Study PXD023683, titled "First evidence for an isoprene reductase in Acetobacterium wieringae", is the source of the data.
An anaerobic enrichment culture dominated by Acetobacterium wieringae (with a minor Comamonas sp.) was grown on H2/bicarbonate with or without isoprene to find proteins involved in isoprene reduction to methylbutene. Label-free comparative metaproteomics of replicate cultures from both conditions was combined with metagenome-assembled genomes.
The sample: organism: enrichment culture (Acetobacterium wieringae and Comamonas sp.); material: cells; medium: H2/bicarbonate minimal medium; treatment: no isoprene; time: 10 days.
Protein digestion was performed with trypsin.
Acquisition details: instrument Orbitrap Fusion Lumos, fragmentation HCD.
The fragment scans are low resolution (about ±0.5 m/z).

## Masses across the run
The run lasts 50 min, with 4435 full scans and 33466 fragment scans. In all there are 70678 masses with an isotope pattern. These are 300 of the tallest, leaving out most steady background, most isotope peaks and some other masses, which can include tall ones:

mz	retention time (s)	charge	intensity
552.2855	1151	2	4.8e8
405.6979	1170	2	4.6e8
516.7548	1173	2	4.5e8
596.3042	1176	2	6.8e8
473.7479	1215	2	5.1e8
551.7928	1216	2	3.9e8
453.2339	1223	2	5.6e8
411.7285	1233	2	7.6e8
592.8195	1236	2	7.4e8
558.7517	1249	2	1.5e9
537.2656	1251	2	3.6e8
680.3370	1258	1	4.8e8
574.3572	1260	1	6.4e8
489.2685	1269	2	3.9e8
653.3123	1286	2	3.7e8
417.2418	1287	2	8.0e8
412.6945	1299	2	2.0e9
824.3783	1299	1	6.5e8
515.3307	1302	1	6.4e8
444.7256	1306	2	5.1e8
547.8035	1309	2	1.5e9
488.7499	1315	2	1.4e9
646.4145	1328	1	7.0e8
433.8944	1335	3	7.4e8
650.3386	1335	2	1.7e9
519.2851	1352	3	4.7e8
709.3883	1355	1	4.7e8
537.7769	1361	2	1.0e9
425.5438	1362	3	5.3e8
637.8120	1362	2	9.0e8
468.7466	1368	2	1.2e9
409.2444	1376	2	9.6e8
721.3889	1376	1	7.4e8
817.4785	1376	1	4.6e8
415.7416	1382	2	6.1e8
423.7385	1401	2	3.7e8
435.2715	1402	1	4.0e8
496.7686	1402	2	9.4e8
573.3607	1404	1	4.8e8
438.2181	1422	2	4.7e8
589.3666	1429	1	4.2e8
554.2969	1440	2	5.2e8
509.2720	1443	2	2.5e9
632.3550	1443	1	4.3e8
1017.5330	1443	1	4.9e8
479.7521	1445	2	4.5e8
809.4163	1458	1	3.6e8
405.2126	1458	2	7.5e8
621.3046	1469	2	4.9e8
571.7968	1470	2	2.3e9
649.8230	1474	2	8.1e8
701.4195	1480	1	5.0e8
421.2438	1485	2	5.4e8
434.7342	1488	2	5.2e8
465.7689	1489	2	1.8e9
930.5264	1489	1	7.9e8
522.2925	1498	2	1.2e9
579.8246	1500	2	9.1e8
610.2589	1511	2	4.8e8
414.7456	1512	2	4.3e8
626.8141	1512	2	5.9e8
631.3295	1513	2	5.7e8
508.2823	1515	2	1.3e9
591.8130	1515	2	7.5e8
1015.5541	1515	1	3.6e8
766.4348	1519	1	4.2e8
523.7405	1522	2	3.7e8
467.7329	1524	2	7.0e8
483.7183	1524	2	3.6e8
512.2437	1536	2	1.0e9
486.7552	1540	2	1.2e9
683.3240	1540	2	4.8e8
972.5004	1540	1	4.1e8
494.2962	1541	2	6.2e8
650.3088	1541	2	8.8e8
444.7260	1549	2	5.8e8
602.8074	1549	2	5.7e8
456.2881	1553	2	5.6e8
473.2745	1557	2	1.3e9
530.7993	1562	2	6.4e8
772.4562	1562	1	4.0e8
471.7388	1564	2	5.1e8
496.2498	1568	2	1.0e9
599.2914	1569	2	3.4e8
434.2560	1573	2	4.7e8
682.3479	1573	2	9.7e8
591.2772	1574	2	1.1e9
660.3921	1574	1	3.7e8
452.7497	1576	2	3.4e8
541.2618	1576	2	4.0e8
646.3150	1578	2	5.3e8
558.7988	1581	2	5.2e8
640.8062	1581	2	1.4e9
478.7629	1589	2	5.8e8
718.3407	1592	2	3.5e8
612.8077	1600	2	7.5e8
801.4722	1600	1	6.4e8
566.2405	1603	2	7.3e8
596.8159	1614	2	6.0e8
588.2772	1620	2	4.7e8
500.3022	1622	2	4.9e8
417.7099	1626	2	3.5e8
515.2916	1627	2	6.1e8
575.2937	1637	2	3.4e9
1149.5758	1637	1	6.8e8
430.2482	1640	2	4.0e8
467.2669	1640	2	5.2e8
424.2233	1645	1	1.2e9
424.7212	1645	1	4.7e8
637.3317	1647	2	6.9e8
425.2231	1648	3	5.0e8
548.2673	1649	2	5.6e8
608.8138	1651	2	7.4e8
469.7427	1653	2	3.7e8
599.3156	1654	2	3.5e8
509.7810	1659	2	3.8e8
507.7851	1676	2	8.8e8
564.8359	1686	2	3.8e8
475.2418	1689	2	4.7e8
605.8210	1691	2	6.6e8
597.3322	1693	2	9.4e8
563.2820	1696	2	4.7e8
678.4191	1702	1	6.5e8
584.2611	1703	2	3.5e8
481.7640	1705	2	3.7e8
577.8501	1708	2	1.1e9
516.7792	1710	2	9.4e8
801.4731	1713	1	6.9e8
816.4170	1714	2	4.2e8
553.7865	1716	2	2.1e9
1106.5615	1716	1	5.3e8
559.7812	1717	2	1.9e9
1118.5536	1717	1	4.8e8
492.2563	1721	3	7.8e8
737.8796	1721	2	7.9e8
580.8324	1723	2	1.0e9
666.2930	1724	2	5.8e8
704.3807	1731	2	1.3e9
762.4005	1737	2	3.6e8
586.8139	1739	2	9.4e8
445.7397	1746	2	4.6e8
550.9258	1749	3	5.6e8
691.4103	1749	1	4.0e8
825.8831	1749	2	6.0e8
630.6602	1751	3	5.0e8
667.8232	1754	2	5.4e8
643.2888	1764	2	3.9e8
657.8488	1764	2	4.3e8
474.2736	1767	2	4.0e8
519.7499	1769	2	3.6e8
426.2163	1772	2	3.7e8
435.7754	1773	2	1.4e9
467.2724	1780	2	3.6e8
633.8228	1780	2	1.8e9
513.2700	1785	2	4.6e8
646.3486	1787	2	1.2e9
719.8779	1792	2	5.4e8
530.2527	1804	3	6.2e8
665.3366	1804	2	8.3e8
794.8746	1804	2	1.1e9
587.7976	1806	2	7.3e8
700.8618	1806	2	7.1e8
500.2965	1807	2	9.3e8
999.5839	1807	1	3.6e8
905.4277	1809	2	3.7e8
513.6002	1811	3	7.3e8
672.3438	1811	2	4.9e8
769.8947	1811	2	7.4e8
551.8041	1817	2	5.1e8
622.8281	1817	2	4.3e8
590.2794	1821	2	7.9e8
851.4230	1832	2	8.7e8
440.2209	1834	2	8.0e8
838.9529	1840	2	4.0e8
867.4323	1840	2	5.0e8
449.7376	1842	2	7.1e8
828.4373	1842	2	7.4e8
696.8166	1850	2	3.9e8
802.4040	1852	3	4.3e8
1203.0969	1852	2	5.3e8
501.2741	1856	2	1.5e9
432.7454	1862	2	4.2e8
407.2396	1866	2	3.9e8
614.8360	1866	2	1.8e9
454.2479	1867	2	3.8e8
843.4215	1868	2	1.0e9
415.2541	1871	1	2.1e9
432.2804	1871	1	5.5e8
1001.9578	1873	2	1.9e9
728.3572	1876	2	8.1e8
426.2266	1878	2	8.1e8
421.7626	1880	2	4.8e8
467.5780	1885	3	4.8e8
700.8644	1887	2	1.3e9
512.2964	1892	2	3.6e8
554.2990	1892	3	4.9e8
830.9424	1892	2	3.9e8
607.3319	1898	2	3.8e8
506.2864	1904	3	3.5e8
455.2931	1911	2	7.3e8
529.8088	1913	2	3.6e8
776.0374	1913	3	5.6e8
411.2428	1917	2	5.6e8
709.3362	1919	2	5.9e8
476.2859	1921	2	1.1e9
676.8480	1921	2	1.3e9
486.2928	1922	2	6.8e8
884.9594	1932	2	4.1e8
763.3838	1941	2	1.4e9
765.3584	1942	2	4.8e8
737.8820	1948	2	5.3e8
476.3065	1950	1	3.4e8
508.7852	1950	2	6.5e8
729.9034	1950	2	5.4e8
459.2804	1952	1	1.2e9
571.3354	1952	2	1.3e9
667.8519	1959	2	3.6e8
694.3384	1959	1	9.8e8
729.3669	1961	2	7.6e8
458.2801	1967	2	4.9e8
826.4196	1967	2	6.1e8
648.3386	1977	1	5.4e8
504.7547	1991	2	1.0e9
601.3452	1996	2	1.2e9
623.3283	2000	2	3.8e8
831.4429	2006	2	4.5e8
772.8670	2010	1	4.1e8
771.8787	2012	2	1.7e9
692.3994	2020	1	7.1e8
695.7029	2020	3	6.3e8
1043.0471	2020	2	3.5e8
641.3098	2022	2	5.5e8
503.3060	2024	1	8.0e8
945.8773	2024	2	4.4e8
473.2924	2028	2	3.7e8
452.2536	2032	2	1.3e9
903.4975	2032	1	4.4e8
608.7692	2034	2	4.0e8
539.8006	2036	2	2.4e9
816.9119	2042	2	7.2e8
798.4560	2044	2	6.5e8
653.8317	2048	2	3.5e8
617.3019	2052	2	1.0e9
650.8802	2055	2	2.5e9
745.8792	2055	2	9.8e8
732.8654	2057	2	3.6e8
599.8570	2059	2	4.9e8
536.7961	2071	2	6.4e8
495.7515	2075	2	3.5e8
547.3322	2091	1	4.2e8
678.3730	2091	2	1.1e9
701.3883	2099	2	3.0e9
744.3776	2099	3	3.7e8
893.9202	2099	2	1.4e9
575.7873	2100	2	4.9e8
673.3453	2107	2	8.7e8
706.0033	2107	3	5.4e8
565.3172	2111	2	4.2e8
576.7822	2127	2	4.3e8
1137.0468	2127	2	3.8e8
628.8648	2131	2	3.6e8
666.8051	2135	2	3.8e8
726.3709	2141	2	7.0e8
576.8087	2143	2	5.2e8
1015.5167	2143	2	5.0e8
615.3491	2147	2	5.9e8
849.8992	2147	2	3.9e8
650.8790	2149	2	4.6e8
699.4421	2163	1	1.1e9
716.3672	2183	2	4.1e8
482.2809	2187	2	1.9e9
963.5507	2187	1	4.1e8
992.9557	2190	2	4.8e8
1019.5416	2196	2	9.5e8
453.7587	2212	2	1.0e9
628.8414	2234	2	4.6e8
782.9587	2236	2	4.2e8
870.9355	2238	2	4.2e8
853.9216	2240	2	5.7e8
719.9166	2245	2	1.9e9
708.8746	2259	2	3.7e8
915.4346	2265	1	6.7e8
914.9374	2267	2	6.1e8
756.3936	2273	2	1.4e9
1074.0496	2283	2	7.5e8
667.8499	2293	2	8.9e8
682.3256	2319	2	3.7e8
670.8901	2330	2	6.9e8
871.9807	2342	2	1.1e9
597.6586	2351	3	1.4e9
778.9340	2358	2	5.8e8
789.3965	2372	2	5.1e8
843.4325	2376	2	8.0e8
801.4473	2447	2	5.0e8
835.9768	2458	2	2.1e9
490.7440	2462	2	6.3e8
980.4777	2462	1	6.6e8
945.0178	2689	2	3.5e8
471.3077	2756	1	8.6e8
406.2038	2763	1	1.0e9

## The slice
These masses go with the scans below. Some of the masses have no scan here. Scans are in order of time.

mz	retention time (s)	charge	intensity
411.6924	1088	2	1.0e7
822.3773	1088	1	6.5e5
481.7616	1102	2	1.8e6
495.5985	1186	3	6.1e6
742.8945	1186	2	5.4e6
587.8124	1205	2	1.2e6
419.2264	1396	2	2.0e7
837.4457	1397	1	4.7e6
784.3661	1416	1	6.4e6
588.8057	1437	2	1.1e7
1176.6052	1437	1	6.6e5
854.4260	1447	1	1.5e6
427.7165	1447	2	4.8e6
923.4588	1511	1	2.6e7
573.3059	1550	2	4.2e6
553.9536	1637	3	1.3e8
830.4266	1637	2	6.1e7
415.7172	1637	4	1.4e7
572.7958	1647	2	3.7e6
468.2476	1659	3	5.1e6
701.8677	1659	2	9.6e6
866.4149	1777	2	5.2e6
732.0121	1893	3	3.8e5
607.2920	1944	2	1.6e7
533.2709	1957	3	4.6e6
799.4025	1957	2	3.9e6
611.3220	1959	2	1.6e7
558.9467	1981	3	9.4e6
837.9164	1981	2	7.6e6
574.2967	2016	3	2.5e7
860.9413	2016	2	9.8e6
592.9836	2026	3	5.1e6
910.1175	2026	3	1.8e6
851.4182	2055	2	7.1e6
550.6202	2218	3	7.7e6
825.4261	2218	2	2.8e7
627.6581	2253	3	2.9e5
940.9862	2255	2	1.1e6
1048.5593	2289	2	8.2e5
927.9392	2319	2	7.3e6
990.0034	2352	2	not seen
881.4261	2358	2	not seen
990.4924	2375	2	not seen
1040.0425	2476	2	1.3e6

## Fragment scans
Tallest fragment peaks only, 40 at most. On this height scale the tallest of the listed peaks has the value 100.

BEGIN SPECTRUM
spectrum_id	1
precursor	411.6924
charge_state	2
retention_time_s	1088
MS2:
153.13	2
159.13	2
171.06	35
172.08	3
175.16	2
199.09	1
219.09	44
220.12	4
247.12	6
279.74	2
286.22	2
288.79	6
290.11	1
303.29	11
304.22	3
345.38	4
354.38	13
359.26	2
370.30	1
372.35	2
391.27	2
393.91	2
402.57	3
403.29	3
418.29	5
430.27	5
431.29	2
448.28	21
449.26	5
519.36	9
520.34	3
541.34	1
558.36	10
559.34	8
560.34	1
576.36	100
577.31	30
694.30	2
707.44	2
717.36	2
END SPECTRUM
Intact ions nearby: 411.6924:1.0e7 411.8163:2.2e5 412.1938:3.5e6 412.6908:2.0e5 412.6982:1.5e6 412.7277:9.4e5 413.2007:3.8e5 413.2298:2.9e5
First choice: DMGTDRK
Certainty: very high, 99%
Annotated peaks: 219.09 [a2] | 247.12 [b2] | 279.74 [y5-H2O(2+)] | 288.79 [y5(2+)] | 303.29 [y2] | 354.38 [y6(2+)] | 418.29 [y3] | 519.36 [y4] | 558.36 [y5-H2O] | 576.36 [y5] | 577.31 [y5 iso1] | 707.44 [y6]

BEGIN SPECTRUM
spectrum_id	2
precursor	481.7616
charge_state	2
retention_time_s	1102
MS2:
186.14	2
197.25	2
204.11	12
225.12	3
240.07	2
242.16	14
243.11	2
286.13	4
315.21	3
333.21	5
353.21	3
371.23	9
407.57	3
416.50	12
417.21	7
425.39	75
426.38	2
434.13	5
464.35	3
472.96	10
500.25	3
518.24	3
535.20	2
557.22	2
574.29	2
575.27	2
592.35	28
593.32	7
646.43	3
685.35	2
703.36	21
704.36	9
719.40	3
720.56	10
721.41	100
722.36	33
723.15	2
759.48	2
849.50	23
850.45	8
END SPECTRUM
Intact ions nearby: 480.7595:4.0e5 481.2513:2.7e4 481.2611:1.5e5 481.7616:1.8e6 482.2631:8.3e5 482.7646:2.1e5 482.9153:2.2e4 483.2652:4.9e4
First choice: IKEGTTEGK
Certainty: very high, 99%
Annotated peaks: 186.14 [y2-H2O] | 204.11 [y2] | 225.12 [b2-NH3] | 242.16 [b2] | 315.21 [y3-H2O] | 333.21 [y3] | 353.21 [b3-H2O] | 371.23 [b3] | 416.50 [y8-H2O(2+)] | 417.21 [y4-NH3] | 425.39 [y8(2+)] | 434.13 [y4] | 472.96 [precursor-H2O(2+)] | 518.24 [y5-NH3] | 535.20 [y5] | 574.29 [y6-H2O] | 575.27 [y6-NH3] | 592.35 [y6] | 593.32 [y6 iso1] | 703.36 [y7-H2O] | 721.41 [y7] | 722.36 [y7 iso1] | 759.48 [b7] | 849.50 [y8] | 850.45 [y8 iso1]

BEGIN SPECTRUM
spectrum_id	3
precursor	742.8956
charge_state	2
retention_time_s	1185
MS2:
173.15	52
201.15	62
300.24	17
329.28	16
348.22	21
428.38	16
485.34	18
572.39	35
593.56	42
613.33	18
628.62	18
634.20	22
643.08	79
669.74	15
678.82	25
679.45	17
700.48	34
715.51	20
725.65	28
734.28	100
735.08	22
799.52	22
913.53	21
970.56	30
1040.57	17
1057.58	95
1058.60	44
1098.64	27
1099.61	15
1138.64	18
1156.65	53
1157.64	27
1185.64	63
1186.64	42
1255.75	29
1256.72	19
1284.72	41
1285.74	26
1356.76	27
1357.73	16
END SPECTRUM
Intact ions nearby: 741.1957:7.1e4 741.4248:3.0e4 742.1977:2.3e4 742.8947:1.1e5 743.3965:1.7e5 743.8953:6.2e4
First choice: KTVVSGNQVSHSNK
Certainty: very high, 99%
Annotated peaks: 329.28 [b3] | 348.22 [y3] | 428.38 [b4] | 485.34 [y4] | 572.39 [y5 or b6] | 628.62 [y12(2+)] | 678.82 [y13(2+)] | 734.28 [precursor-H2O(2+)] | 799.52 [y7] | 913.53 [y8] | 970.56 [y9] | 1040.57 [y10-NH3] | 1057.58 [y10] | 1058.60 [y10 iso1] | 1138.64 [y11-H2O] | 1156.65 [y11] | 1157.64 [y11 iso1] | 1255.75 [y12] | 1256.72 [y12 iso1] | 1356.76 [y13] | 1357.73 [y13 iso1]

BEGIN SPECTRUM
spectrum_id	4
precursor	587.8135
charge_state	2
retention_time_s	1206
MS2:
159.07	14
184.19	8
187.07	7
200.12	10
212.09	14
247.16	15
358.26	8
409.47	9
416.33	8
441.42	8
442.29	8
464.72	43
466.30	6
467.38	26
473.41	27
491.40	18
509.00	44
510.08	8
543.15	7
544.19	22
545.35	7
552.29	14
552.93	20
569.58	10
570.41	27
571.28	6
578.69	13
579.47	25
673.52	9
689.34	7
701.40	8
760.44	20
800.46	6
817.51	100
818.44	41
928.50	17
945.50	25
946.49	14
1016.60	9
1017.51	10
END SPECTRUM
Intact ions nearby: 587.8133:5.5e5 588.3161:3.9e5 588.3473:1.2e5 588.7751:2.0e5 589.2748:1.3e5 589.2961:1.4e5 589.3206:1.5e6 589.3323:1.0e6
First choice: ASAQGSEQLRK
Certainty: high, 90%
Competing matches: ASAQGSEQIRK (very low, 5%)
Annotated peaks under the best match: 159.07 [b2] | 212.09 [b3-H2O] | 358.26 [b4] | 409.47 [y7(2+)] | 416.33 [y3] | 473.41 [y8(2+)] | 509.00 [y9(2+)] | 552.29 [y10(2+)] | 578.69 [precursor-H2O(2+)] | 673.52 [y5] | 760.44 [y6] | 800.46 [y7-NH3] | 817.51 [y7] | 818.44 [y7 iso1] | 928.50 [y8-NH3] | 945.50 [y8] | 946.49 [y8 iso1] | 1016.60 [y9]

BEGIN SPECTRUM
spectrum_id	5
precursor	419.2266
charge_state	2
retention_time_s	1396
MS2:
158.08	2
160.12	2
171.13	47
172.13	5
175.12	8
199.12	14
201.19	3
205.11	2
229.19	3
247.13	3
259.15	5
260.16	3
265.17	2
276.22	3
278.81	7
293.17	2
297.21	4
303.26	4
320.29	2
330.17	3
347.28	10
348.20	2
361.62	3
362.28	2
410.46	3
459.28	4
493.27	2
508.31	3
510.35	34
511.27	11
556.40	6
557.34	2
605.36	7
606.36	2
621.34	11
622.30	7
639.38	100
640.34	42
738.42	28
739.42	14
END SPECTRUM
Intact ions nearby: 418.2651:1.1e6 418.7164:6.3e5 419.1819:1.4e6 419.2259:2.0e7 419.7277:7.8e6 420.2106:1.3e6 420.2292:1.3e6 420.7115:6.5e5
First choice: VVEYATR
Certainty: very high, 99%
Annotated peaks: 171.13 [a2] | 175.12 [y1] | 199.12 [b2] | 259.15 [y2-NH3] | 276.22 [y2] | 320.29 [y5(2+)] | 330.17 [y3-NH3] | 347.28 [y3] | 410.46 [precursor-H2O(2+)] | 493.27 [y4-NH3] | 510.35 [y4] | 511.27 [y4 iso1] | 621.34 [y5-H2O] | 639.38 [y5] | 640.34 [y5 iso1] | 738.42 [y6] | 739.42 [y6 iso1]

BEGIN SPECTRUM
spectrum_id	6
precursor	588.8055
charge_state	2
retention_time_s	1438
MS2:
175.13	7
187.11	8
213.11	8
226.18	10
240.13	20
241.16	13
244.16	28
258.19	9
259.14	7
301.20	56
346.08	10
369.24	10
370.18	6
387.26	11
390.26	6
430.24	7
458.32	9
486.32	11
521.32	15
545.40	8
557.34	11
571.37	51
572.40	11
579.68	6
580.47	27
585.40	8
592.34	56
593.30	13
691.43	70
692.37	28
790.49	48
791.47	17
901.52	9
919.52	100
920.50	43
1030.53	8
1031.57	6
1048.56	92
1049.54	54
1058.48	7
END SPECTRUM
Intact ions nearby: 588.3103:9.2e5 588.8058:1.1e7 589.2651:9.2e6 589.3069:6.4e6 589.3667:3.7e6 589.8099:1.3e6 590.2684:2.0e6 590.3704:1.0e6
First choice: KEEVVAMNTR
Certainty: very high, 99%
Annotated peaks: 175.13 [y1] | 240.13 [b2-H2O] | 258.19 [b2] | 369.24 [b3-H2O] | 387.26 [b3] | 390.26 [y3] | 458.32 [a4] | 486.32 [b4] | 521.32 [y4] | 557.34 [a5] | 585.40 [b5] | 592.34 [y5] | 593.30 [y5 iso1] | 691.43 [y6] | 692.37 [y6 iso1] | 790.49 [y7] | 791.47 [y7 iso1] | 901.52 [b8] | 919.52 [y8] | 920.50 [y8 iso1] | 1030.53 [y9-H2O] | 1048.56 [y9] | 1049.54 [y9 iso1]

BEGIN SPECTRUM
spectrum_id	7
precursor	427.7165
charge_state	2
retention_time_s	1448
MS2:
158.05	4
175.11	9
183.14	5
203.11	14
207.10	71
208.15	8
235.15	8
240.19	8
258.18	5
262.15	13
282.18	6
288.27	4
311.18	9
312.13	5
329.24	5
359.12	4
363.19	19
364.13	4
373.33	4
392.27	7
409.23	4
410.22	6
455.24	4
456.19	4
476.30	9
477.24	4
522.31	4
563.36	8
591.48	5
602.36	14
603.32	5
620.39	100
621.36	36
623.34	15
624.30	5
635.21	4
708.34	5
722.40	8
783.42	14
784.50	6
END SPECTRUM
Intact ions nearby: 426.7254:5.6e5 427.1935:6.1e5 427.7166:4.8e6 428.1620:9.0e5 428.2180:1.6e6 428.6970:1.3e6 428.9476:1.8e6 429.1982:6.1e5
First choice: AYGSLTDK
Certainty: very high, 99%
Annotated peaks: 207.10 [a2] | 235.15 [b2] | 262.15 [y2] | 282.18 [y5(2+)] | 363.19 [y3] | 364.13 [y3 iso1] | 392.27 [y7(2+)] | 476.30 [y4] | 563.36 [y5] | 602.36 [y6-H2O] | 620.39 [y6] | 621.36 [y6 iso1] | 708.34 [b7] | 783.42 [y7] | 784.50 [y7 iso1]

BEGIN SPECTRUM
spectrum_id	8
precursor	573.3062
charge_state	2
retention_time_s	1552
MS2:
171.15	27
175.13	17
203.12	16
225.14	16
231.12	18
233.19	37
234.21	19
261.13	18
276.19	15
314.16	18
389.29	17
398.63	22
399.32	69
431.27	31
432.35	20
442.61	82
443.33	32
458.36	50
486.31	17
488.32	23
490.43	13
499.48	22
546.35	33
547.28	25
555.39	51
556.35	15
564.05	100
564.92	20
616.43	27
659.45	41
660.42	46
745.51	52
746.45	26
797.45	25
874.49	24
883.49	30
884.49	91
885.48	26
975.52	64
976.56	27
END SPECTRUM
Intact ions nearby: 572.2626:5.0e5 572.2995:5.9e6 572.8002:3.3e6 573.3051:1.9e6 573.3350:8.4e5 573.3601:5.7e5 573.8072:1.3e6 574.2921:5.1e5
First choice: AVTEEGAVIEK
Certainty: very high, 99%
Annotated peaks: 171.15 [b2] | 276.19 [y2] | 389.29 [y3] | 488.32 [y4] | 564.05 [precursor-H2O(2+)] | 616.43 [y6] | 745.51 [y7] | 746.45 [y7 iso1] | 874.49 [y8] | 975.52 [y9] | 976.56 [y9 iso1]

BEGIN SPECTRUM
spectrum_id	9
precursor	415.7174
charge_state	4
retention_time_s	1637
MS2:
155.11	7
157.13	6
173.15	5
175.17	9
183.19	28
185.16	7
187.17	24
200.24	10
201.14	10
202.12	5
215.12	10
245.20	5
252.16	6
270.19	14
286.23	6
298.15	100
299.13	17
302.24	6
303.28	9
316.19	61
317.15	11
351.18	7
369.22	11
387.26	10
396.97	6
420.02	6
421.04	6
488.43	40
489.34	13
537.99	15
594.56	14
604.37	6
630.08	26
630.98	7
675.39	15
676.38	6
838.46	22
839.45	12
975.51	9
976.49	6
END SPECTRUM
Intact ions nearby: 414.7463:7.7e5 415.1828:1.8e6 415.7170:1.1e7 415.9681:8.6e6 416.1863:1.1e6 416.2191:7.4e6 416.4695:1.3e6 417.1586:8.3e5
First choice: SSNIALVHYADGEKR
Certainty: very high, 99%
Annotated peaks: 175.17 [y1] | 245.20 [y4(2+)] | 286.23 [y2-NH3] | 303.28 [y2] | 488.43 [y8(2+)] | 489.34 [y4] | 537.99 [y9(2+)] | 594.56 [y10(2+)] | 604.37 [y5] | 630.08 [y11(2+)] | 675.39 [y6] | 676.38 [y6 iso1] | 838.46 [y7] | 839.45 [y7 iso1] | 975.51 [y8] | 976.49 [y8 iso1]

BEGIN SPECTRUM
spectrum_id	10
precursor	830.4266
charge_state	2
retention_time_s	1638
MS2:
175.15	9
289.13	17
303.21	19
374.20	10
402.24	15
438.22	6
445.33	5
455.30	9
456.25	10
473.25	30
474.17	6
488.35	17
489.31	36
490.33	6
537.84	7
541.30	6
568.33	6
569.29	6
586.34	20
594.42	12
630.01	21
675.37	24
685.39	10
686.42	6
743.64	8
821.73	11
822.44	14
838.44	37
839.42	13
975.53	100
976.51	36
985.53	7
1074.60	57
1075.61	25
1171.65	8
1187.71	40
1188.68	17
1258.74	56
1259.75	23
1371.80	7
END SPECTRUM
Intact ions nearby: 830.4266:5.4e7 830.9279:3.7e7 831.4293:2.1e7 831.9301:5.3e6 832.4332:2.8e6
Same neutral mass as scan 9, at another charge and at about the same time. Shared peaks include scan 9's y4, y6, y7, y8, y8(2+), y9(2+), y10(2+) and y11(2+).
First choice: SSNIALVHYADGEKR
Certainty: very high, 99%
Annotated peaks: 175.15 [b2 or y1] | 289.13 [b3] | 303.21 [y2] | 374.20 [a4] | 402.24 [b4] | 445.33 [a5] | 455.30 [b5-H2O] | 456.25 [b5-NH3] | 473.25 [b5] | 474.17 [b5 iso1] | 488.35 [y8(2+)] | 489.31 [y4] | 490.33 [y4 iso1] | 537.84 [y9(2+)] | 568.33 [b6-H2O] | 569.29 [b6-NH3] | 586.34 [b6] | 594.42 [y10(2+)] | 630.01 [y11(2+)] | 675.37 [y6] | 685.39 [b7] | 743.64 [y13(2+) or b14(2+)] | 821.73 [precursor-H2O(2+)] | 822.44 [b8] | 838.44 [y7] | 839.42 [y7 iso1] | 975.53 [y8] | 976.51 [y8 iso1] | 985.53 [b9] | 1074.60 [y9] | 1075.61 [y9 iso1] | 1171.65 [b11] | 1187.71 [y10] | 1188.68 [y10 iso1] | 1258.74 [y11] | 1259.75 [y11 iso1] | 1371.80 [y12]

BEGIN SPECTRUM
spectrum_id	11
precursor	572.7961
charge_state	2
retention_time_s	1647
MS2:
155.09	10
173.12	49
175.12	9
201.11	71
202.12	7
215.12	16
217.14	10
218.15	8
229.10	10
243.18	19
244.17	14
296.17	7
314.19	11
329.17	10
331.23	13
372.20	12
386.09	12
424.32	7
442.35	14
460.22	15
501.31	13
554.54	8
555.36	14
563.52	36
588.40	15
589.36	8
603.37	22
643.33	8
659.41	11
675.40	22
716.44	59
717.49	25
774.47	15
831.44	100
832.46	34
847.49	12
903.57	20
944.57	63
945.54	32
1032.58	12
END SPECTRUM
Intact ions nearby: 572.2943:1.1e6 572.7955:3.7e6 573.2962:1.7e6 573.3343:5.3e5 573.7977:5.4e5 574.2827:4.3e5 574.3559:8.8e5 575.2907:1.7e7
First choice: AELDGAQELAK
Certainty: very high, 99%
Annotated peaks: 173.12 [a2] | 201.11 [b2] | 218.15 [y2] | 296.17 [b3-H2O] | 314.19 [b3] | 331.23 [y3] | 442.35 [y4-H2O] | 460.22 [y4] | 563.52 [precursor-H2O(2+)] | 588.40 [y5] | 659.41 [y6] | 716.44 [y7] | 717.49 [y7 iso1] | 831.44 [y8] | 832.46 [y8 iso1] | 944.57 [y9] | 945.54 [y9 iso1]

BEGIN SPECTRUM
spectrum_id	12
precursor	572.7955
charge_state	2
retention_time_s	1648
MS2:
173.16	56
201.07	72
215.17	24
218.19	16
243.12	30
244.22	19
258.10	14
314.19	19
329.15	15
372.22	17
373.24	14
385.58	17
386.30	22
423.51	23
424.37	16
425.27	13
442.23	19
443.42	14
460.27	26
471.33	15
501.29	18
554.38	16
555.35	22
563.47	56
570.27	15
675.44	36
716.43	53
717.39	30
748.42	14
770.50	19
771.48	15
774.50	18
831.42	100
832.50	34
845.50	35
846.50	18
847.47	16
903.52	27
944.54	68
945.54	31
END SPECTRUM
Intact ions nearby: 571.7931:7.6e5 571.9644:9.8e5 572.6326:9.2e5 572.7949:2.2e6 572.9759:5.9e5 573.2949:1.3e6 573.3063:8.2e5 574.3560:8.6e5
The same precursor as scan 11 and at about the same time. Shared peaks include that scan's b2, b3, y2, y4, y7, y8 and y9.
First choice: AELDGAQELAK
Certainty: very high, 99%
Annotated peaks: 173.16 [a2] | 201.07 [b2] | 218.19 [y2] | 314.19 [b3] | 442.23 [y4-H2O] | 460.27 [y4] | 563.47 [precursor-H2O(2+)] | 716.43 [y7] | 717.39 [y7 iso1] | 831.42 [y8] | 832.50 [y8 iso1] | 944.54 [y9] | 945.54 [y9 iso1]

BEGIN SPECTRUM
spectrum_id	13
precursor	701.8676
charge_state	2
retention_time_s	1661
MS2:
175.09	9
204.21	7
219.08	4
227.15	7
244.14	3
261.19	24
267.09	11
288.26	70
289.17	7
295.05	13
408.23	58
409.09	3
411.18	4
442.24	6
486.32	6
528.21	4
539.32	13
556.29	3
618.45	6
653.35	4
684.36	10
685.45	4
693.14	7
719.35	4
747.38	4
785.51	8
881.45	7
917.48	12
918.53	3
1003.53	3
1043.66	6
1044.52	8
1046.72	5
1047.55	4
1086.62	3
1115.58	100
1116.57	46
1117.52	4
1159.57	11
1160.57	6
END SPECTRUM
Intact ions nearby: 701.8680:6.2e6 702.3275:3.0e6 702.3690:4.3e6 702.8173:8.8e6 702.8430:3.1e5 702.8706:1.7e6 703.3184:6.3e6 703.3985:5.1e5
First choice: SRIEGLEAGSDIR
Certainty: very high, 99%
Annotated peaks: 175.09 [y1] | 227.15 [b2-NH3] | 244.14 [b2] | 288.26 [y2] | 486.32 [b4] | 618.45 [y6] | 693.14 [precursor-H2O(2+)] | 747.38 [y7] | 785.51 [b7] | 917.48 [y9] | 918.53 [y9 iso1] | 1046.72 [y10] | 1047.55 [y10 iso1] | 1115.58 [b11] | 1116.57 [b11 iso1] | 1159.57 [y11] | 1160.57 [y11 iso1]

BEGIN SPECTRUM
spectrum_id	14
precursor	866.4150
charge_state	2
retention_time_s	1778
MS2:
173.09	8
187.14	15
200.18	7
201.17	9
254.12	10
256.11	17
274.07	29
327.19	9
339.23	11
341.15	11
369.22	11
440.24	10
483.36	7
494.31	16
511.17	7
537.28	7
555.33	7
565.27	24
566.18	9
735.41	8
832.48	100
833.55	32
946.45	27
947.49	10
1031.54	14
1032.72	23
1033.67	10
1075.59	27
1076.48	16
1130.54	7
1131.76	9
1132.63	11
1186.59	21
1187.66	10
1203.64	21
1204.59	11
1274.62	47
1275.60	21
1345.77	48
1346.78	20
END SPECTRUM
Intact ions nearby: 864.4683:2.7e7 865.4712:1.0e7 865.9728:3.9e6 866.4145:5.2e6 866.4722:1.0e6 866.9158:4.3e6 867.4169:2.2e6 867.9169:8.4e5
First choice: GESIAAQENPGLASEMK
Certainty: very high, 99%
Annotated peaks: 187.14 [b2] | 256.11 [b3-H2O] | 274.07 [b3] | 369.22 [b4-H2O] | 440.24 [b5-H2O] | 494.31 [y4] | 511.17 [b6-H2O] | 565.27 [y5] | 566.18 [y5 iso1] | 735.41 [y7] | 832.48 [y8] | 833.55 [y8 iso1] | 946.45 [y9] | 947.49 [y9 iso1] | 1075.59 [y10] | 1076.48 [y10 iso1] | 1186.59 [y11-NH3] | 1187.66 [y11-NH3 iso1] | 1203.64 [y11] | 1204.59 [y11 iso1] | 1274.62 [y12] | 1275.60 [y12 iso1] | 1345.77 [y13] | 1346.78 [y13 iso1]

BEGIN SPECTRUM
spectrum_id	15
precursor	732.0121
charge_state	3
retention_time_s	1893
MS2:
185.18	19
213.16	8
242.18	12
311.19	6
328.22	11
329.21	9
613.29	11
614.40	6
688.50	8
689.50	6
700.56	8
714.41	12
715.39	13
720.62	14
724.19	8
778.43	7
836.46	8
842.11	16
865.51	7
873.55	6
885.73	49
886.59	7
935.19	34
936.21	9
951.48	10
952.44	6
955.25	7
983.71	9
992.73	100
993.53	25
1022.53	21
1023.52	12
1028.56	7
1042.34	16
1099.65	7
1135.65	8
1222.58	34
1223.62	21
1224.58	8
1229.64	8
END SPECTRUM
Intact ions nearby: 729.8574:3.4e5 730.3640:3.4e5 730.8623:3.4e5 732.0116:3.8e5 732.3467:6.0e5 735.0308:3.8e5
First choice: IIGDHTDLYAQGYFSYDSK isolated at M+1
Certainty: low, 55%
Annotated peaks: 715.39 [b13-H2O(2+)] | 724.19 [b13(2+) or a7] | 865.51 [b8] | 955.25 [y16(2+)] | 983.71 [y17(2+)] | 1028.56 [b9] | 1099.65 [b10]

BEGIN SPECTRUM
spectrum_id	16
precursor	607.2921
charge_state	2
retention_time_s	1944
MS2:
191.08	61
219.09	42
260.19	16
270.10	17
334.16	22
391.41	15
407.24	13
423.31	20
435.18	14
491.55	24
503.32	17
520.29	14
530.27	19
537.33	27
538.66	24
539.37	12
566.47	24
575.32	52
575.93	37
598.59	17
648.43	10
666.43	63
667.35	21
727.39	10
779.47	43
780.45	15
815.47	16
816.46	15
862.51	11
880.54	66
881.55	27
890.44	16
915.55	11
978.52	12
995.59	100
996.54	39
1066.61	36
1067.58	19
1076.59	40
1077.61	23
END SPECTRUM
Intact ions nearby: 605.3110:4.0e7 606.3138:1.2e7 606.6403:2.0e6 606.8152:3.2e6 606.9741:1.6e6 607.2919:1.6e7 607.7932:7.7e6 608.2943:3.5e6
First choice: M[Oxidation]ADTIENYLK
Certainty: very high, 99%
Annotated peaks: 191.08 [a2] | 219.09 [b2] | 260.19 [y2] | 334.16 [b3] | 407.24 [a4] | 423.31 [y3] | 435.18 [b4] | 520.29 [y4-NH3 or a5] | 530.27 [b5-H2O] | 537.33 [y4] | 598.59 [precursor-H2O(2+)] | 648.43 [y5-H2O] | 666.43 [y5] | 667.35 [y5 iso1] | 779.47 [y6] | 780.45 [y6 iso1] | 862.51 [y7-H2O] | 880.54 [y7] | 881.55 [y7 iso1] | 978.52 [y8-NH3] | 995.59 [y8] | 996.54 [y8 iso1] | 1066.61 [y9]

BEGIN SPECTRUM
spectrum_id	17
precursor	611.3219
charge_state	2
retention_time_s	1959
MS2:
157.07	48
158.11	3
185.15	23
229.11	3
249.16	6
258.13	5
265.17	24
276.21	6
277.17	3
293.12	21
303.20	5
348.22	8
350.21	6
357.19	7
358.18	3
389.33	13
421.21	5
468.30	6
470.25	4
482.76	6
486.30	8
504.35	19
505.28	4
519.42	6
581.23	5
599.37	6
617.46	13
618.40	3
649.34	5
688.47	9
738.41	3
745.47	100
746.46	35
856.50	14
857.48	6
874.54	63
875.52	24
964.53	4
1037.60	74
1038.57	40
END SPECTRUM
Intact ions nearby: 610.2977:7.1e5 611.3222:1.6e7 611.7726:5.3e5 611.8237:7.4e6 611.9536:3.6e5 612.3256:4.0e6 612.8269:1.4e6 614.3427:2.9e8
First choice: ALYEGAIDLEK
Certainty: very high, 99%
Annotated peaks: 157.07 [a2] | 185.15 [b2] | 258.13 [y2-H2O] | 276.21 [y2] | 348.22 [b3] | 389.33 [y3] | 486.30 [y4-H2O] | 504.35 [y4] | 505.28 [y4 iso1] | 519.42 [y9(2+)] | 599.37 [y5-H2O] | 617.46 [y5] | 618.40 [y5 iso1] | 688.47 [y6] | 745.47 [y7] | 746.46 [y7 iso1] | 856.50 [y8-H2O] | 874.54 [y8] | 875.52 [y8 iso1] | 1037.60 [y9] | 1038.57 [y9 iso1]

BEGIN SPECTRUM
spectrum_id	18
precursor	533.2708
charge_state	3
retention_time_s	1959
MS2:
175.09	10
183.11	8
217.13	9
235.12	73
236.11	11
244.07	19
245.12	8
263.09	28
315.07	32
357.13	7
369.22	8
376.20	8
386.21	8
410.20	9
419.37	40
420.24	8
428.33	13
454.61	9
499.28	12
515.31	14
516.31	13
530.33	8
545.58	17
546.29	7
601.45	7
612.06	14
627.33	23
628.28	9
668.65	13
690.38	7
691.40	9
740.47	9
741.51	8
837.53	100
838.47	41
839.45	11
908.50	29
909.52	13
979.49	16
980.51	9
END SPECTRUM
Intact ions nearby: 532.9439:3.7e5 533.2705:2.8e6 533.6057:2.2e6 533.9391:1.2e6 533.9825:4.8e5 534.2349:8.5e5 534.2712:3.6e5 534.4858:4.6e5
First choice: DFLDQAAPLAQGSHK
Certainty: very high, 99%
Annotated peaks: 235.12 [a2] | 263.09 [b2] | 376.20 [b3] | 410.20 [y4-H2O or y8-H2O(2+)] | 419.37 [y8(2+)] | 428.33 [y4] | 454.61 [y9(2+)] | 612.06 [y12(2+)] | 627.33 [y6] | 628.28 [y6 iso1] | 668.65 [y13(2+)] | 690.38 [b6] | 740.47 [y7] | 837.53 [y8] | 838.47 [y8 iso1] | 908.50 [y9] | 909.52 [y9 iso1] | 979.49 [y10] | 980.51 [y10 iso1]

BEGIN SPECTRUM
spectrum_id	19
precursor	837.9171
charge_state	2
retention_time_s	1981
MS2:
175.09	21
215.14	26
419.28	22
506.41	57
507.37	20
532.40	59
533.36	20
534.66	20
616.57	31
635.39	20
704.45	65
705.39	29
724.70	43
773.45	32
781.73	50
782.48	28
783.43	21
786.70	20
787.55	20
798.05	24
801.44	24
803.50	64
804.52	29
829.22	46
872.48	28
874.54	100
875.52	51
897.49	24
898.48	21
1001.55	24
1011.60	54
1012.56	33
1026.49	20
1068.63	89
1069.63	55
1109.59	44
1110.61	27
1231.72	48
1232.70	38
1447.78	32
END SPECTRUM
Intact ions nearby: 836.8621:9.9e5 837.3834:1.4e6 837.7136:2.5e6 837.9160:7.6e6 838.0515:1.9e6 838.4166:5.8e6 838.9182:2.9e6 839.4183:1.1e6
First choice: INSEYGHAVGDILMR
Certainty: very high, 99%
Annotated peaks: 175.09 [y1] | 419.28 [y3] | 506.41 [y9(2+)] | 532.40 [y4] | 533.36 [y4 iso1] | 616.57 [y11(2+)] | 704.45 [y6] | 705.39 [y6 iso1] | 724.70 [y13(2+)] | 781.73 [y14(2+)] | 801.44 [b7] | 803.50 [y7] | 804.52 [y7 iso1] | 829.22 [precursor-H2O(2+)] | 872.48 [b8] | 874.54 [y8] | 875.52 [y8 iso1] | 1011.60 [y9] | 1012.56 [y9 iso1] | 1068.63 [y10] | 1069.63 [y10 iso1] | 1231.72 [y11] | 1232.70 [y11 iso1] | 1447.78 [y13]

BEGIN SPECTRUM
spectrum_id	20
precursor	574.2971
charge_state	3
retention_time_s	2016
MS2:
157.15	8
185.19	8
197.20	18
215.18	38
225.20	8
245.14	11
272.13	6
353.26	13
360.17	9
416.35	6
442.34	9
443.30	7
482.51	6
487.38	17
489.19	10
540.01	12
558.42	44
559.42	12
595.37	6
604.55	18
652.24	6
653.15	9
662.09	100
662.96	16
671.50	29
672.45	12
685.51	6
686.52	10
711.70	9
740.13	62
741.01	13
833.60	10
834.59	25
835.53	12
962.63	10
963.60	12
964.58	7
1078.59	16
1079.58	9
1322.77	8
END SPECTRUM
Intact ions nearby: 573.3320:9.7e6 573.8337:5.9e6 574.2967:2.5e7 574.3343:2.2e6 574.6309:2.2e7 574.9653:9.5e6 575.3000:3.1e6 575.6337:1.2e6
First choice: EIGVDEDEYIAALRK
Certainty: very high, 99%
Annotated peaks: 215.18 [a2] | 225.20 [b2-H2O] | 272.13 [a3] | 416.35 [y3] | 482.51 [y8(2+)] | 487.38 [y4] | 540.01 [y9(2+)] | 558.42 [y5] | 559.42 [y5 iso1] | 595.37 [y10-H2O(2+)] | 604.55 [y10(2+)] | 653.15 [b12(2+) or y11-H2O(2+)] | 662.09 [y11(2+)] | 671.50 [y6] | 672.45 [y6 iso1] | 711.70 [y12(2+)] | 740.13 [y13(2+)] | 834.59 [y7] | 835.53 [y7 iso1] | 963.60 [y8] | 964.58 [y8 iso1] | 1078.59 [y9] | 1079.58 [y9 iso1] | 1322.77 [y11]

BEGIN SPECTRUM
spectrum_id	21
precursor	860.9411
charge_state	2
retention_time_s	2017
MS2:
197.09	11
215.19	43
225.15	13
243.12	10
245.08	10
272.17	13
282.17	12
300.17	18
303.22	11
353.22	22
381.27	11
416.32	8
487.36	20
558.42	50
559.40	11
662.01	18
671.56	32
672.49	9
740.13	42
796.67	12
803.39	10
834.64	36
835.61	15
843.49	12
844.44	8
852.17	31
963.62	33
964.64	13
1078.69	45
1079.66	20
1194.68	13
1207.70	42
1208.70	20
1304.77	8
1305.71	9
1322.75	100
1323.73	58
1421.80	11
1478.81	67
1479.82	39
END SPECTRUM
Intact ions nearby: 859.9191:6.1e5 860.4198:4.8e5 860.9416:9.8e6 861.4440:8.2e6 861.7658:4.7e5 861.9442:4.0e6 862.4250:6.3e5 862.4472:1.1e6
Same neutral mass as scan 20, in a different charge state and at about the same time. The peaks in common include scan 20's y5, y6, y7, y8, y9, y11, y11(2+) and y13(2+).
First choice: EIGVDEDEYIAALRK
Certainty: very high, 99%
Annotated peaks: 215.19 [a2] | 225.15 [b2-H2O] | 243.12 [b2] | 272.17 [a3] | 282.17 [b3-H2O] | 300.17 [b3] | 303.22 [y2] | 381.27 [b4-H2O] | 416.32 [y3] | 487.36 [y4] | 558.42 [y5] | 559.40 [y5 iso1] | 662.01 [y11(2+)] | 671.56 [y6] | 672.49 [y6 iso1] | 740.13 [y13(2+)] | 796.67 [y14(2+)] | 834.64 [y7] | 835.61 [y7 iso1] | 852.17 [precursor-H2O(2+)] | 963.62 [y8] | 964.64 [y8 iso1] | 1078.69 [y9] | 1079.66 [y9 iso1] | 1207.70 [y10] | 1208.70 [y10 iso1] | 1304.77 [y11-H2O] | 1305.71 [b12 or y11-NH3] | 1322.75 [y11] | 1323.73 [y11 iso1] | 1421.80 [y12] | 1478.81 [y13] | 1479.82 [y13 iso1]

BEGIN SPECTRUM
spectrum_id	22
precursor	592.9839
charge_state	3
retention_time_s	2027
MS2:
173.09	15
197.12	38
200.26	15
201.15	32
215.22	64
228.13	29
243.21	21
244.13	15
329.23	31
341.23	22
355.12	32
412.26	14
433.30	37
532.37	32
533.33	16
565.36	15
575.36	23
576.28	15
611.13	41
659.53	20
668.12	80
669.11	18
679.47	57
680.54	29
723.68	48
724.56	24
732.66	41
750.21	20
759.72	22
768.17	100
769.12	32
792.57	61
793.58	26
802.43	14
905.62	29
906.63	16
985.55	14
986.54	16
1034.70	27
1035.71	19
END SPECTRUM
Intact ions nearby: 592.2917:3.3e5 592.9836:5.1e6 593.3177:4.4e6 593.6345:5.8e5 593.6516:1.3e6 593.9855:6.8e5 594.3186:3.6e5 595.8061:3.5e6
First choice: ELAENGEEILFVGTKK
Certainty: very high, 99%
Annotated peaks: 215.22 [a2] | 243.21 [b2] | 433.30 [y4] | 532.37 [y5] | 611.13 [y11(2+)] | 668.12 [y12(2+)] | 679.47 [y6] | 680.54 [y6 iso1] | 732.66 [y13(2+)] | 768.17 [y14(2+)] | 792.57 [y7] | 793.58 [y7 iso1] | 905.62 [y8] | 906.63 [y8 iso1] | 985.55 [b9] | 1034.70 [y9] | 1035.71 [y9 iso1]

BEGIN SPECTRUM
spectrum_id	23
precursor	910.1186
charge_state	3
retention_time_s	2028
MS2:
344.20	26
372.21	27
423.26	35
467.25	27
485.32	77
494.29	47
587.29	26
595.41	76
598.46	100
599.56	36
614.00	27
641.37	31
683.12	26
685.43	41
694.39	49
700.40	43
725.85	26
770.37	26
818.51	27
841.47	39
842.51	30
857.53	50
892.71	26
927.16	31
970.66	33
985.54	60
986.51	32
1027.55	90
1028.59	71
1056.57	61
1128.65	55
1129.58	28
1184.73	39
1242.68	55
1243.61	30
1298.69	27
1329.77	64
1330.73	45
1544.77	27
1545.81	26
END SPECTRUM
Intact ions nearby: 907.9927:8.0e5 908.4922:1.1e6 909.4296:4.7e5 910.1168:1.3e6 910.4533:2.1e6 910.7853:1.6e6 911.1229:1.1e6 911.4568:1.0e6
First choice: KGSVIISGDQAQNTSNTGEFVTAFEK
Certainty: very high, 99%
Annotated peaks: 344.20 [a4] | 372.21 [b4] | 423.26 [y3] | 467.25 [b5-H2O] | 485.32 [b5] | 494.29 [y4] | 595.41 [y5] | 598.46 [b6] | 599.56 [b6 iso1] | 685.43 [b7] | 694.39 [y6] | 700.40 [b14(2+)] | 841.47 [y7] | 857.53 [b9] | 970.66 [y8] | 985.54 [b10] | 986.51 [b10 iso1] | 1027.55 [y9] | 1028.59 [y9 iso1] | 1056.57 [b11] | 1128.65 [y10] | 1129.58 [y10 iso1] | 1184.73 [b12] | 1242.68 [y11] | 1243.61 [y11 iso1] | 1298.69 [b13] | 1329.77 [y12] | 1330.73 [y12 iso1] | 1544.77 [y14] | 1545.81 [y14 iso1]

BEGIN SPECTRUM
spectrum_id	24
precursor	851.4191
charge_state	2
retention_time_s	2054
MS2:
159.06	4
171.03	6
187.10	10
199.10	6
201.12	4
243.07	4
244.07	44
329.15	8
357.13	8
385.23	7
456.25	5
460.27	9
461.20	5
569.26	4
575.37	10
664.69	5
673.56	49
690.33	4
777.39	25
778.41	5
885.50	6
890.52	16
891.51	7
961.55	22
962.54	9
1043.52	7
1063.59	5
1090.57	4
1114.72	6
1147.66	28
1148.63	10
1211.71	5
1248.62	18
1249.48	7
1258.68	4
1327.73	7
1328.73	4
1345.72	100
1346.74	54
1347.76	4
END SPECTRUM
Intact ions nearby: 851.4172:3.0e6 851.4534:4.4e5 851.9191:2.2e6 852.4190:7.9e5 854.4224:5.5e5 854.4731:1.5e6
First choice: DAGLPTGEALSDDLATR
Certainty: very high, 99%
Annotated peaks: 159.06 [a2] | 187.10 [b2] | 244.07 [b3] | 357.13 [b4] | 460.27 [y4] | 575.37 [y5] | 673.56 [y13(2+)] | 690.33 [y6] | 777.39 [y7] | 778.41 [y7 iso1] | 890.52 [y8] | 891.51 [y8 iso1] | 961.55 [y9] | 962.54 [y9 iso1] | 1090.57 [y10] | 1147.66 [y11] | 1148.63 [y11 iso1] | 1248.62 [y12] | 1249.48 [y12 iso1] | 1345.72 [y13] | 1346.74 [y13 iso1]

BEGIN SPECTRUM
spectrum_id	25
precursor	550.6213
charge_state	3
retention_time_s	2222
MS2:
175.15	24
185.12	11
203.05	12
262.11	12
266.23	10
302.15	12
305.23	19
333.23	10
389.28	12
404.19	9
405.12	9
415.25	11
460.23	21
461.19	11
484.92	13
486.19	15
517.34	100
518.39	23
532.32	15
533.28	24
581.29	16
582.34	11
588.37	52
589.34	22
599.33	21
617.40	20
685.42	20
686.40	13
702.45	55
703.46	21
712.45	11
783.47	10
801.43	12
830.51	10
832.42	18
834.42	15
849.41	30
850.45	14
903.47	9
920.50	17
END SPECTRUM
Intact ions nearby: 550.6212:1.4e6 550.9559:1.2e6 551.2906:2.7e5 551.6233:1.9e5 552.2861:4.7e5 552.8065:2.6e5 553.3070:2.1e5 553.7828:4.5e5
First choice: TTLTEALAFNAGAVDR
Certainty: very high, 99%
Annotated peaks: 175.15 [y1] | 185.12 [b2-H2O] | 203.05 [b2] | 389.28 [y3] | 460.23 [y4] | 517.34 [y5] | 518.39 [y5 iso1] | 588.37 [y6] | 589.34 [y6 iso1] | 599.33 [b6-H2O] | 617.40 [b6 or y12(2+)] | 702.45 [y7] | 703.46 [y7 iso1] | 712.45 [b7-H2O] | 783.47 [b8-H2O] | 801.43 [b8] | 832.42 [y8-NH3] | 849.41 [y8] | 850.45 [y8 iso1] | 903.47 [y9-NH3] | 920.50 [y9]

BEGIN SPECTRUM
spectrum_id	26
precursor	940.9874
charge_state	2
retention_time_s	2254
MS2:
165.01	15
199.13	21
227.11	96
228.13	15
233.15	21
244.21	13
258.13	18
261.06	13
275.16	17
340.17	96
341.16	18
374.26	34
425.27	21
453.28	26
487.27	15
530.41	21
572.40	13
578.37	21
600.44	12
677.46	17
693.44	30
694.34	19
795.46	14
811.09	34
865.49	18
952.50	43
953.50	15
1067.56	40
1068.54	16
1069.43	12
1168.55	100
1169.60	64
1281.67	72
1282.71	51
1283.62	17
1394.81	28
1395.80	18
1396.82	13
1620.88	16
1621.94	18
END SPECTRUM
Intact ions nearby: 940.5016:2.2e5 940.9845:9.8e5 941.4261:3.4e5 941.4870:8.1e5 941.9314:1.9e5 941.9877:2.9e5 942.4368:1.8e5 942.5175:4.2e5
First choice: IFPEIITDSGDYGVVQK
Certainty: very high, 99%
Annotated peaks: 233.15 [a2] | 244.21 [b2-NH3] | 258.13 [y2-NH3] | 261.06 [b2] | 275.16 [y2] | 340.17 [b3-H2O] | 374.26 [y3] | 487.27 [b4] | 530.41 [y5] | 572.40 [a5] | 600.44 [b5] | 693.44 [y6] | 811.09 [y15(2+)] | 865.49 [y8] | 952.50 [y9] | 953.50 [y9 iso1] | 1067.56 [y10] | 1068.54 [y10 iso1] | 1168.55 [y11] | 1169.60 [y11 iso1] | 1281.67 [y12] | 1282.71 [y12 iso1] | 1394.81 [y13] | 1395.80 [y13 iso1] | 1620.88 [y15] | 1621.94 [y15 iso1]

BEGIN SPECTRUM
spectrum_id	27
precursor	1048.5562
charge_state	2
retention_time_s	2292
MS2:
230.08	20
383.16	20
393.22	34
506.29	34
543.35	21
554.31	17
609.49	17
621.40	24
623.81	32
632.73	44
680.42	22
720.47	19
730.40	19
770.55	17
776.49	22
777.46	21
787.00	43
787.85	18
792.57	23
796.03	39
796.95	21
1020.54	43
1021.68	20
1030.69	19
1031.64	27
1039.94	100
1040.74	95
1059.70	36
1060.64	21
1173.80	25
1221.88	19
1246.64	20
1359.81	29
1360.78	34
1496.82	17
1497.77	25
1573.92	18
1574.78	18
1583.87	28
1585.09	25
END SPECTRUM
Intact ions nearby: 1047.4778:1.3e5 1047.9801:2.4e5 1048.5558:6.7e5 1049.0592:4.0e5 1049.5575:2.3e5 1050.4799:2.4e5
First choice: QTIGISHADNPELVDLFVK
Certainty: very high, 99%
Annotated peaks: 230.08 [b2] | 383.16 [b4-NH3] | 393.22 [y3] | 506.29 [y4] | 621.40 [y5] | 680.42 [y12(2+)] | 720.47 [y6 or b7-NH3] | 792.57 [y14(2+)] | 796.03 [b15(2+)] | 1020.54 [b10-NH3] | 1021.68 [b10-NH3 iso1] | 1039.94 [precursor-H2O(2+)] | 1059.70 [y9] | 1060.64 [y9 iso1] | 1173.80 [y10] | 1246.64 [b12-NH3] | 1359.81 [y12] | 1496.82 [y13] | 1583.87 [y14]

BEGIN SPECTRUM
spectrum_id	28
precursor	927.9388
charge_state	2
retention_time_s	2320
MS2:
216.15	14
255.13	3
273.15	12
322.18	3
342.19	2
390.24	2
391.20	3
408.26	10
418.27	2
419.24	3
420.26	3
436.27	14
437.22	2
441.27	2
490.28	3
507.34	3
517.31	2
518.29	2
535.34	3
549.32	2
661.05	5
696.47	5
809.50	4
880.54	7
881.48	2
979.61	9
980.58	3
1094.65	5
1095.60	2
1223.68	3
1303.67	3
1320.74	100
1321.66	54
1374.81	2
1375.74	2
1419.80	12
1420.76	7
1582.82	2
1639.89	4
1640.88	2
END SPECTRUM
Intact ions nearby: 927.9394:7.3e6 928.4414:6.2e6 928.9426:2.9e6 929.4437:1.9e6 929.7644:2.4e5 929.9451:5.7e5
First choice: NTGYVPEDVALFENMR
Certainty: very high, 99%
Annotated peaks: 216.15 [b2] | 255.13 [b3-H2O] | 273.15 [b3] | 408.26 [a4] | 418.27 [b4-H2O] | 419.24 [b4-NH3] | 420.26 [y3] | 436.27 [b4] | 437.22 [b4 iso1] | 490.28 [y8(2+)] | 507.34 [a5] | 517.31 [b5-H2O] | 518.29 [b5-NH3] | 535.34 [b5] | 549.32 [y4] | 661.05 [y11(2+)] | 696.47 [y5] | 809.50 [y6] | 880.54 [y7] | 881.48 [y7 iso1] | 979.61 [y8] | 980.58 [y8 iso1] | 1094.65 [y9] | 1095.60 [y9 iso1] | 1223.68 [y10] | 1303.67 [y11-NH3] | 1320.74 [y11] | 1321.66 [y11 iso1] | 1419.80 [y12] | 1420.76 [y12 iso1] | 1582.82 [y13] | 1639.89 [y14] | 1640.88 [y14 iso1]

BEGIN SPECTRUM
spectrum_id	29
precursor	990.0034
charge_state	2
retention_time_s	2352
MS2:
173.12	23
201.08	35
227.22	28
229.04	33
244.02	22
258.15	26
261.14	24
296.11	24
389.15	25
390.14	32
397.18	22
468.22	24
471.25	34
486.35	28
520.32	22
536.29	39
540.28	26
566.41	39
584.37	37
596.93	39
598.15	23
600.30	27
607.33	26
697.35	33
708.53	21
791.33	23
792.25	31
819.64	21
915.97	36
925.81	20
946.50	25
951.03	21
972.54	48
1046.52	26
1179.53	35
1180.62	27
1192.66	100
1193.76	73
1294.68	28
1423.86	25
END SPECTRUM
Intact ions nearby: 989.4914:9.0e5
First choice: SLIDQENGTETALAFIEK
Certainty: high, 90%
Annotated peaks: 173.12 [a2] | 201.08 [b2] | 258.15 [y2-H2O] | 296.11 [b3-H2O] | 389.15 [y3] | 536.29 [y4] | 540.28 [b5-NH3] | 607.33 [y5] | 791.33 [y7] | 946.50 [y17(2+)] | 1179.53 [y11] | 1180.62 [y11 iso1]

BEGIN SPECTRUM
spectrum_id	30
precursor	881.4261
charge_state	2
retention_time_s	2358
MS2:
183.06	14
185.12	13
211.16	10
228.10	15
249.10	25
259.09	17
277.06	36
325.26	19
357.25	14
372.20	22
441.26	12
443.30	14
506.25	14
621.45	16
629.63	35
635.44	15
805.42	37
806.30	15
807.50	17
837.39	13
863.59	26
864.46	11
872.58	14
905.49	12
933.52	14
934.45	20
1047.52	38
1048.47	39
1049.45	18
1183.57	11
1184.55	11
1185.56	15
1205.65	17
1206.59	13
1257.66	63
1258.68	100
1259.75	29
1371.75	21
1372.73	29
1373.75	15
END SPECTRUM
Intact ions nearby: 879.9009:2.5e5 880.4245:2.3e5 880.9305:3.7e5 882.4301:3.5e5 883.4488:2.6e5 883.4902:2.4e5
First choice: EFIN[Deamidated]PINQGIEEAMR
Certainty: low, 60%
Competing matches: EFINPIN[Deamidated]QGIEEAMR (very low, 25%); EFINPINQ[Deamidated]GIEEAMR (very low, 10%)
Annotated peaks under the best match: 249.10 [a2] | 259.09 [b2-H2O] | 277.06 [b2] | 372.20 [b3-H2O] | 506.25 [y4] | 629.63 [y11(2+)] | 635.44 [y5] | 805.42 [y7] | 806.30 [y7 iso1] | 872.58 [precursor-H2O(2+)] | 933.52 [y8] | 1047.52 [y9] | 1257.66 [y11] | 1372.73 [y12] | 1373.75 [y12 iso1]

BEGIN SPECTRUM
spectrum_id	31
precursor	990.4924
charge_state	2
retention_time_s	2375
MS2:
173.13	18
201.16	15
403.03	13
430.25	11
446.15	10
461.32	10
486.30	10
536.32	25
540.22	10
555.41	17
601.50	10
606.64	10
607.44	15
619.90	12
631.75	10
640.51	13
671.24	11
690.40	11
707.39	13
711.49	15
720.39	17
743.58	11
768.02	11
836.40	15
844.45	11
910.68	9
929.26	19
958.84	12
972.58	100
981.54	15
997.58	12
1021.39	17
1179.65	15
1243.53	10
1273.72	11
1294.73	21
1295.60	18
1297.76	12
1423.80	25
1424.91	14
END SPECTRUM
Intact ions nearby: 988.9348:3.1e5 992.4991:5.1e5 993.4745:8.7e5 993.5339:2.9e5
Compared with scan 29, this peptide measures about 0.98 Da heavier. The peaks in common include scan 29's b2, y4, y5 and y11.
First choice: SLIDQEN[Deamidated]GTETALAFIEK
Certainty: high, 90%
Annotated peaks: 173.13 [a2] | 201.16 [b2] | 536.32 [y4] | 540.22 [b5-NH3] | 607.44 [y5] | 720.39 [y6] | 981.54 [precursor-H2O(2+)] | 1021.39 [y9] | 1179.65 [y11] | 1243.53 [b12-NH3] | 1294.73 [y12] | 1295.60 [y12 iso1] | 1423.80 [y13] | 1424.91 [y13 iso1]

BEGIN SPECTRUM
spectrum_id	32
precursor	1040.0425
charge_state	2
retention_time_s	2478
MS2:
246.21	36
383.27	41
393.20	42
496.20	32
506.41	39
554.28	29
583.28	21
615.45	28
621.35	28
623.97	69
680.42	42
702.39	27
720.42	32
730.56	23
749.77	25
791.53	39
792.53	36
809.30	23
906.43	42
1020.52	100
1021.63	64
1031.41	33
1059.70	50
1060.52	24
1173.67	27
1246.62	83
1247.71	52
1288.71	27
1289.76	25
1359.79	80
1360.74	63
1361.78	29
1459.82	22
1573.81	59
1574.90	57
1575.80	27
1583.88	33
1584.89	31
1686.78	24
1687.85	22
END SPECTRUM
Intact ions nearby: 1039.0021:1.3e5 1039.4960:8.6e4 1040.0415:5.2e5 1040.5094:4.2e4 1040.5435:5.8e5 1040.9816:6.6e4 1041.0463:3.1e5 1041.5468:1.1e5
Compared with scan 27, the neutral mass is about 17.03 Da lighter. Shared peaks include scan 27's y3, y4, y5, y9, y10, y12 and y14.
First choice: [Gln->pyro-Glu]-QTIGISHADNPELVDLFVK
Certainty: very high, 99%
Annotated peaks: 246.21 [y2] | 383.27 [b4] | 393.20 [y3] | 496.20 [b5] | 506.41 [y4] | 583.28 [b6] | 621.35 [y5] | 623.97 [b12(2+)] | 680.42 [y12(2+) or b13(2+)] | 702.39 [b7-H2O] | 720.42 [b7 or y6] | 791.53 [b8] | 906.43 [b9] | 1020.52 [b10] | 1021.63 [b10 iso1] | 1031.41 [precursor-H2O(2+)] | 1059.70 [y9] | 1060.52 [y9 iso1] | 1173.67 [y10] | 1246.62 [b12] | 1247.71 [b12 iso1] | 1288.71 [y11] | 1289.76 [y11 iso1] | 1359.79 [y12] | 1360.74 [y12 iso1] | 1573.81 [b15] | 1574.90 [b15 iso1] | 1583.88 [y14] | 1584.89 [y14 iso1] | 1686.78 [b16] | 1687.85 [b16 iso1]

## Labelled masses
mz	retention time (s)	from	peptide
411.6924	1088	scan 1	DMGTDRK
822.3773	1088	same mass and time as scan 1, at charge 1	DMGTDRK
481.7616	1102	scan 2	IKEGTTEGK
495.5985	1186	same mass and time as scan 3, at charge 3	KTVVSGNQVSHSNK
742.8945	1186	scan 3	KTVVSGNQVSHSNK
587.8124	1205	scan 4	ASAQGSEQLRK
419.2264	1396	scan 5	VVEYATR
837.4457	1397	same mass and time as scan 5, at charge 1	VVEYATR
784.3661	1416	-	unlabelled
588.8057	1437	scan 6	KEEVVAMNTR
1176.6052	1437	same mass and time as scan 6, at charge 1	KEEVVAMNTR
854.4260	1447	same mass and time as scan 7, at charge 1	AYGSLTDK
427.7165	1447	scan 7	AYGSLTDK
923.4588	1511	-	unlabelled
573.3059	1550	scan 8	AVTEEGAVIEK
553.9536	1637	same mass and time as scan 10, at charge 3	SSNIALVHYADGEKR
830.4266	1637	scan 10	SSNIALVHYADGEKR
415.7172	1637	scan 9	SSNIALVHYADGEKR
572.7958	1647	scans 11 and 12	AELDGAQELAK
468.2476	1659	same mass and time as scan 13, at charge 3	SRIEGLEAGSDIR
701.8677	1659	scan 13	SRIEGLEAGSDIR
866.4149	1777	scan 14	GESIAAQENPGLASEMK
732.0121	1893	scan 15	IIGDHTDLYAQGYFSYDSK isolated at M+1 (uncertain)
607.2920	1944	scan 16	M[Oxidation]ADTIENYLK
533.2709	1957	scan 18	DFLDQAAPLAQGSHK
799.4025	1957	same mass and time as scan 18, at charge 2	DFLDQAAPLAQGSHK
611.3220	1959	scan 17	ALYEGAIDLEK
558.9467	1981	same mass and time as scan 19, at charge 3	INSEYGHAVGDILMR
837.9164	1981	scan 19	INSEYGHAVGDILMR
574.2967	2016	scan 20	EIGVDEDEYIAALRK
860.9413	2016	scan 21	EIGVDEDEYIAALRK
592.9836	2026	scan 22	ELAENGEEILFVGTKK
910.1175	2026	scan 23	KGSVIISGDQAQNTSNTGEFVTAFEK
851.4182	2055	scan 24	DAGLPTGEALSDDLATR
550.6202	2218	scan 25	TTLTEALAFNAGAVDR
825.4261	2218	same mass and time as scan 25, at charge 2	TTLTEALAFNAGAVDR
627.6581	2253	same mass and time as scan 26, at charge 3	IFPEIITDSGDYGVVQK
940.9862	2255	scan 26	IFPEIITDSGDYGVVQK
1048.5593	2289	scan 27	QTIGISHADNPELVDLFVK
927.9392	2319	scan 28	NTGYVPEDVALFENMR
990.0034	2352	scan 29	SLIDQENGTETALAFIEK
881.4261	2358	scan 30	EFIN[Deamidated]PINQGIEEAMR (site uncertain)
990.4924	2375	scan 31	SLIDQEN[Deamidated]GTETALAFIEK
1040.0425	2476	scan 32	[Gln->pyro-Glu]-QTIGISHADNPELVDLFVK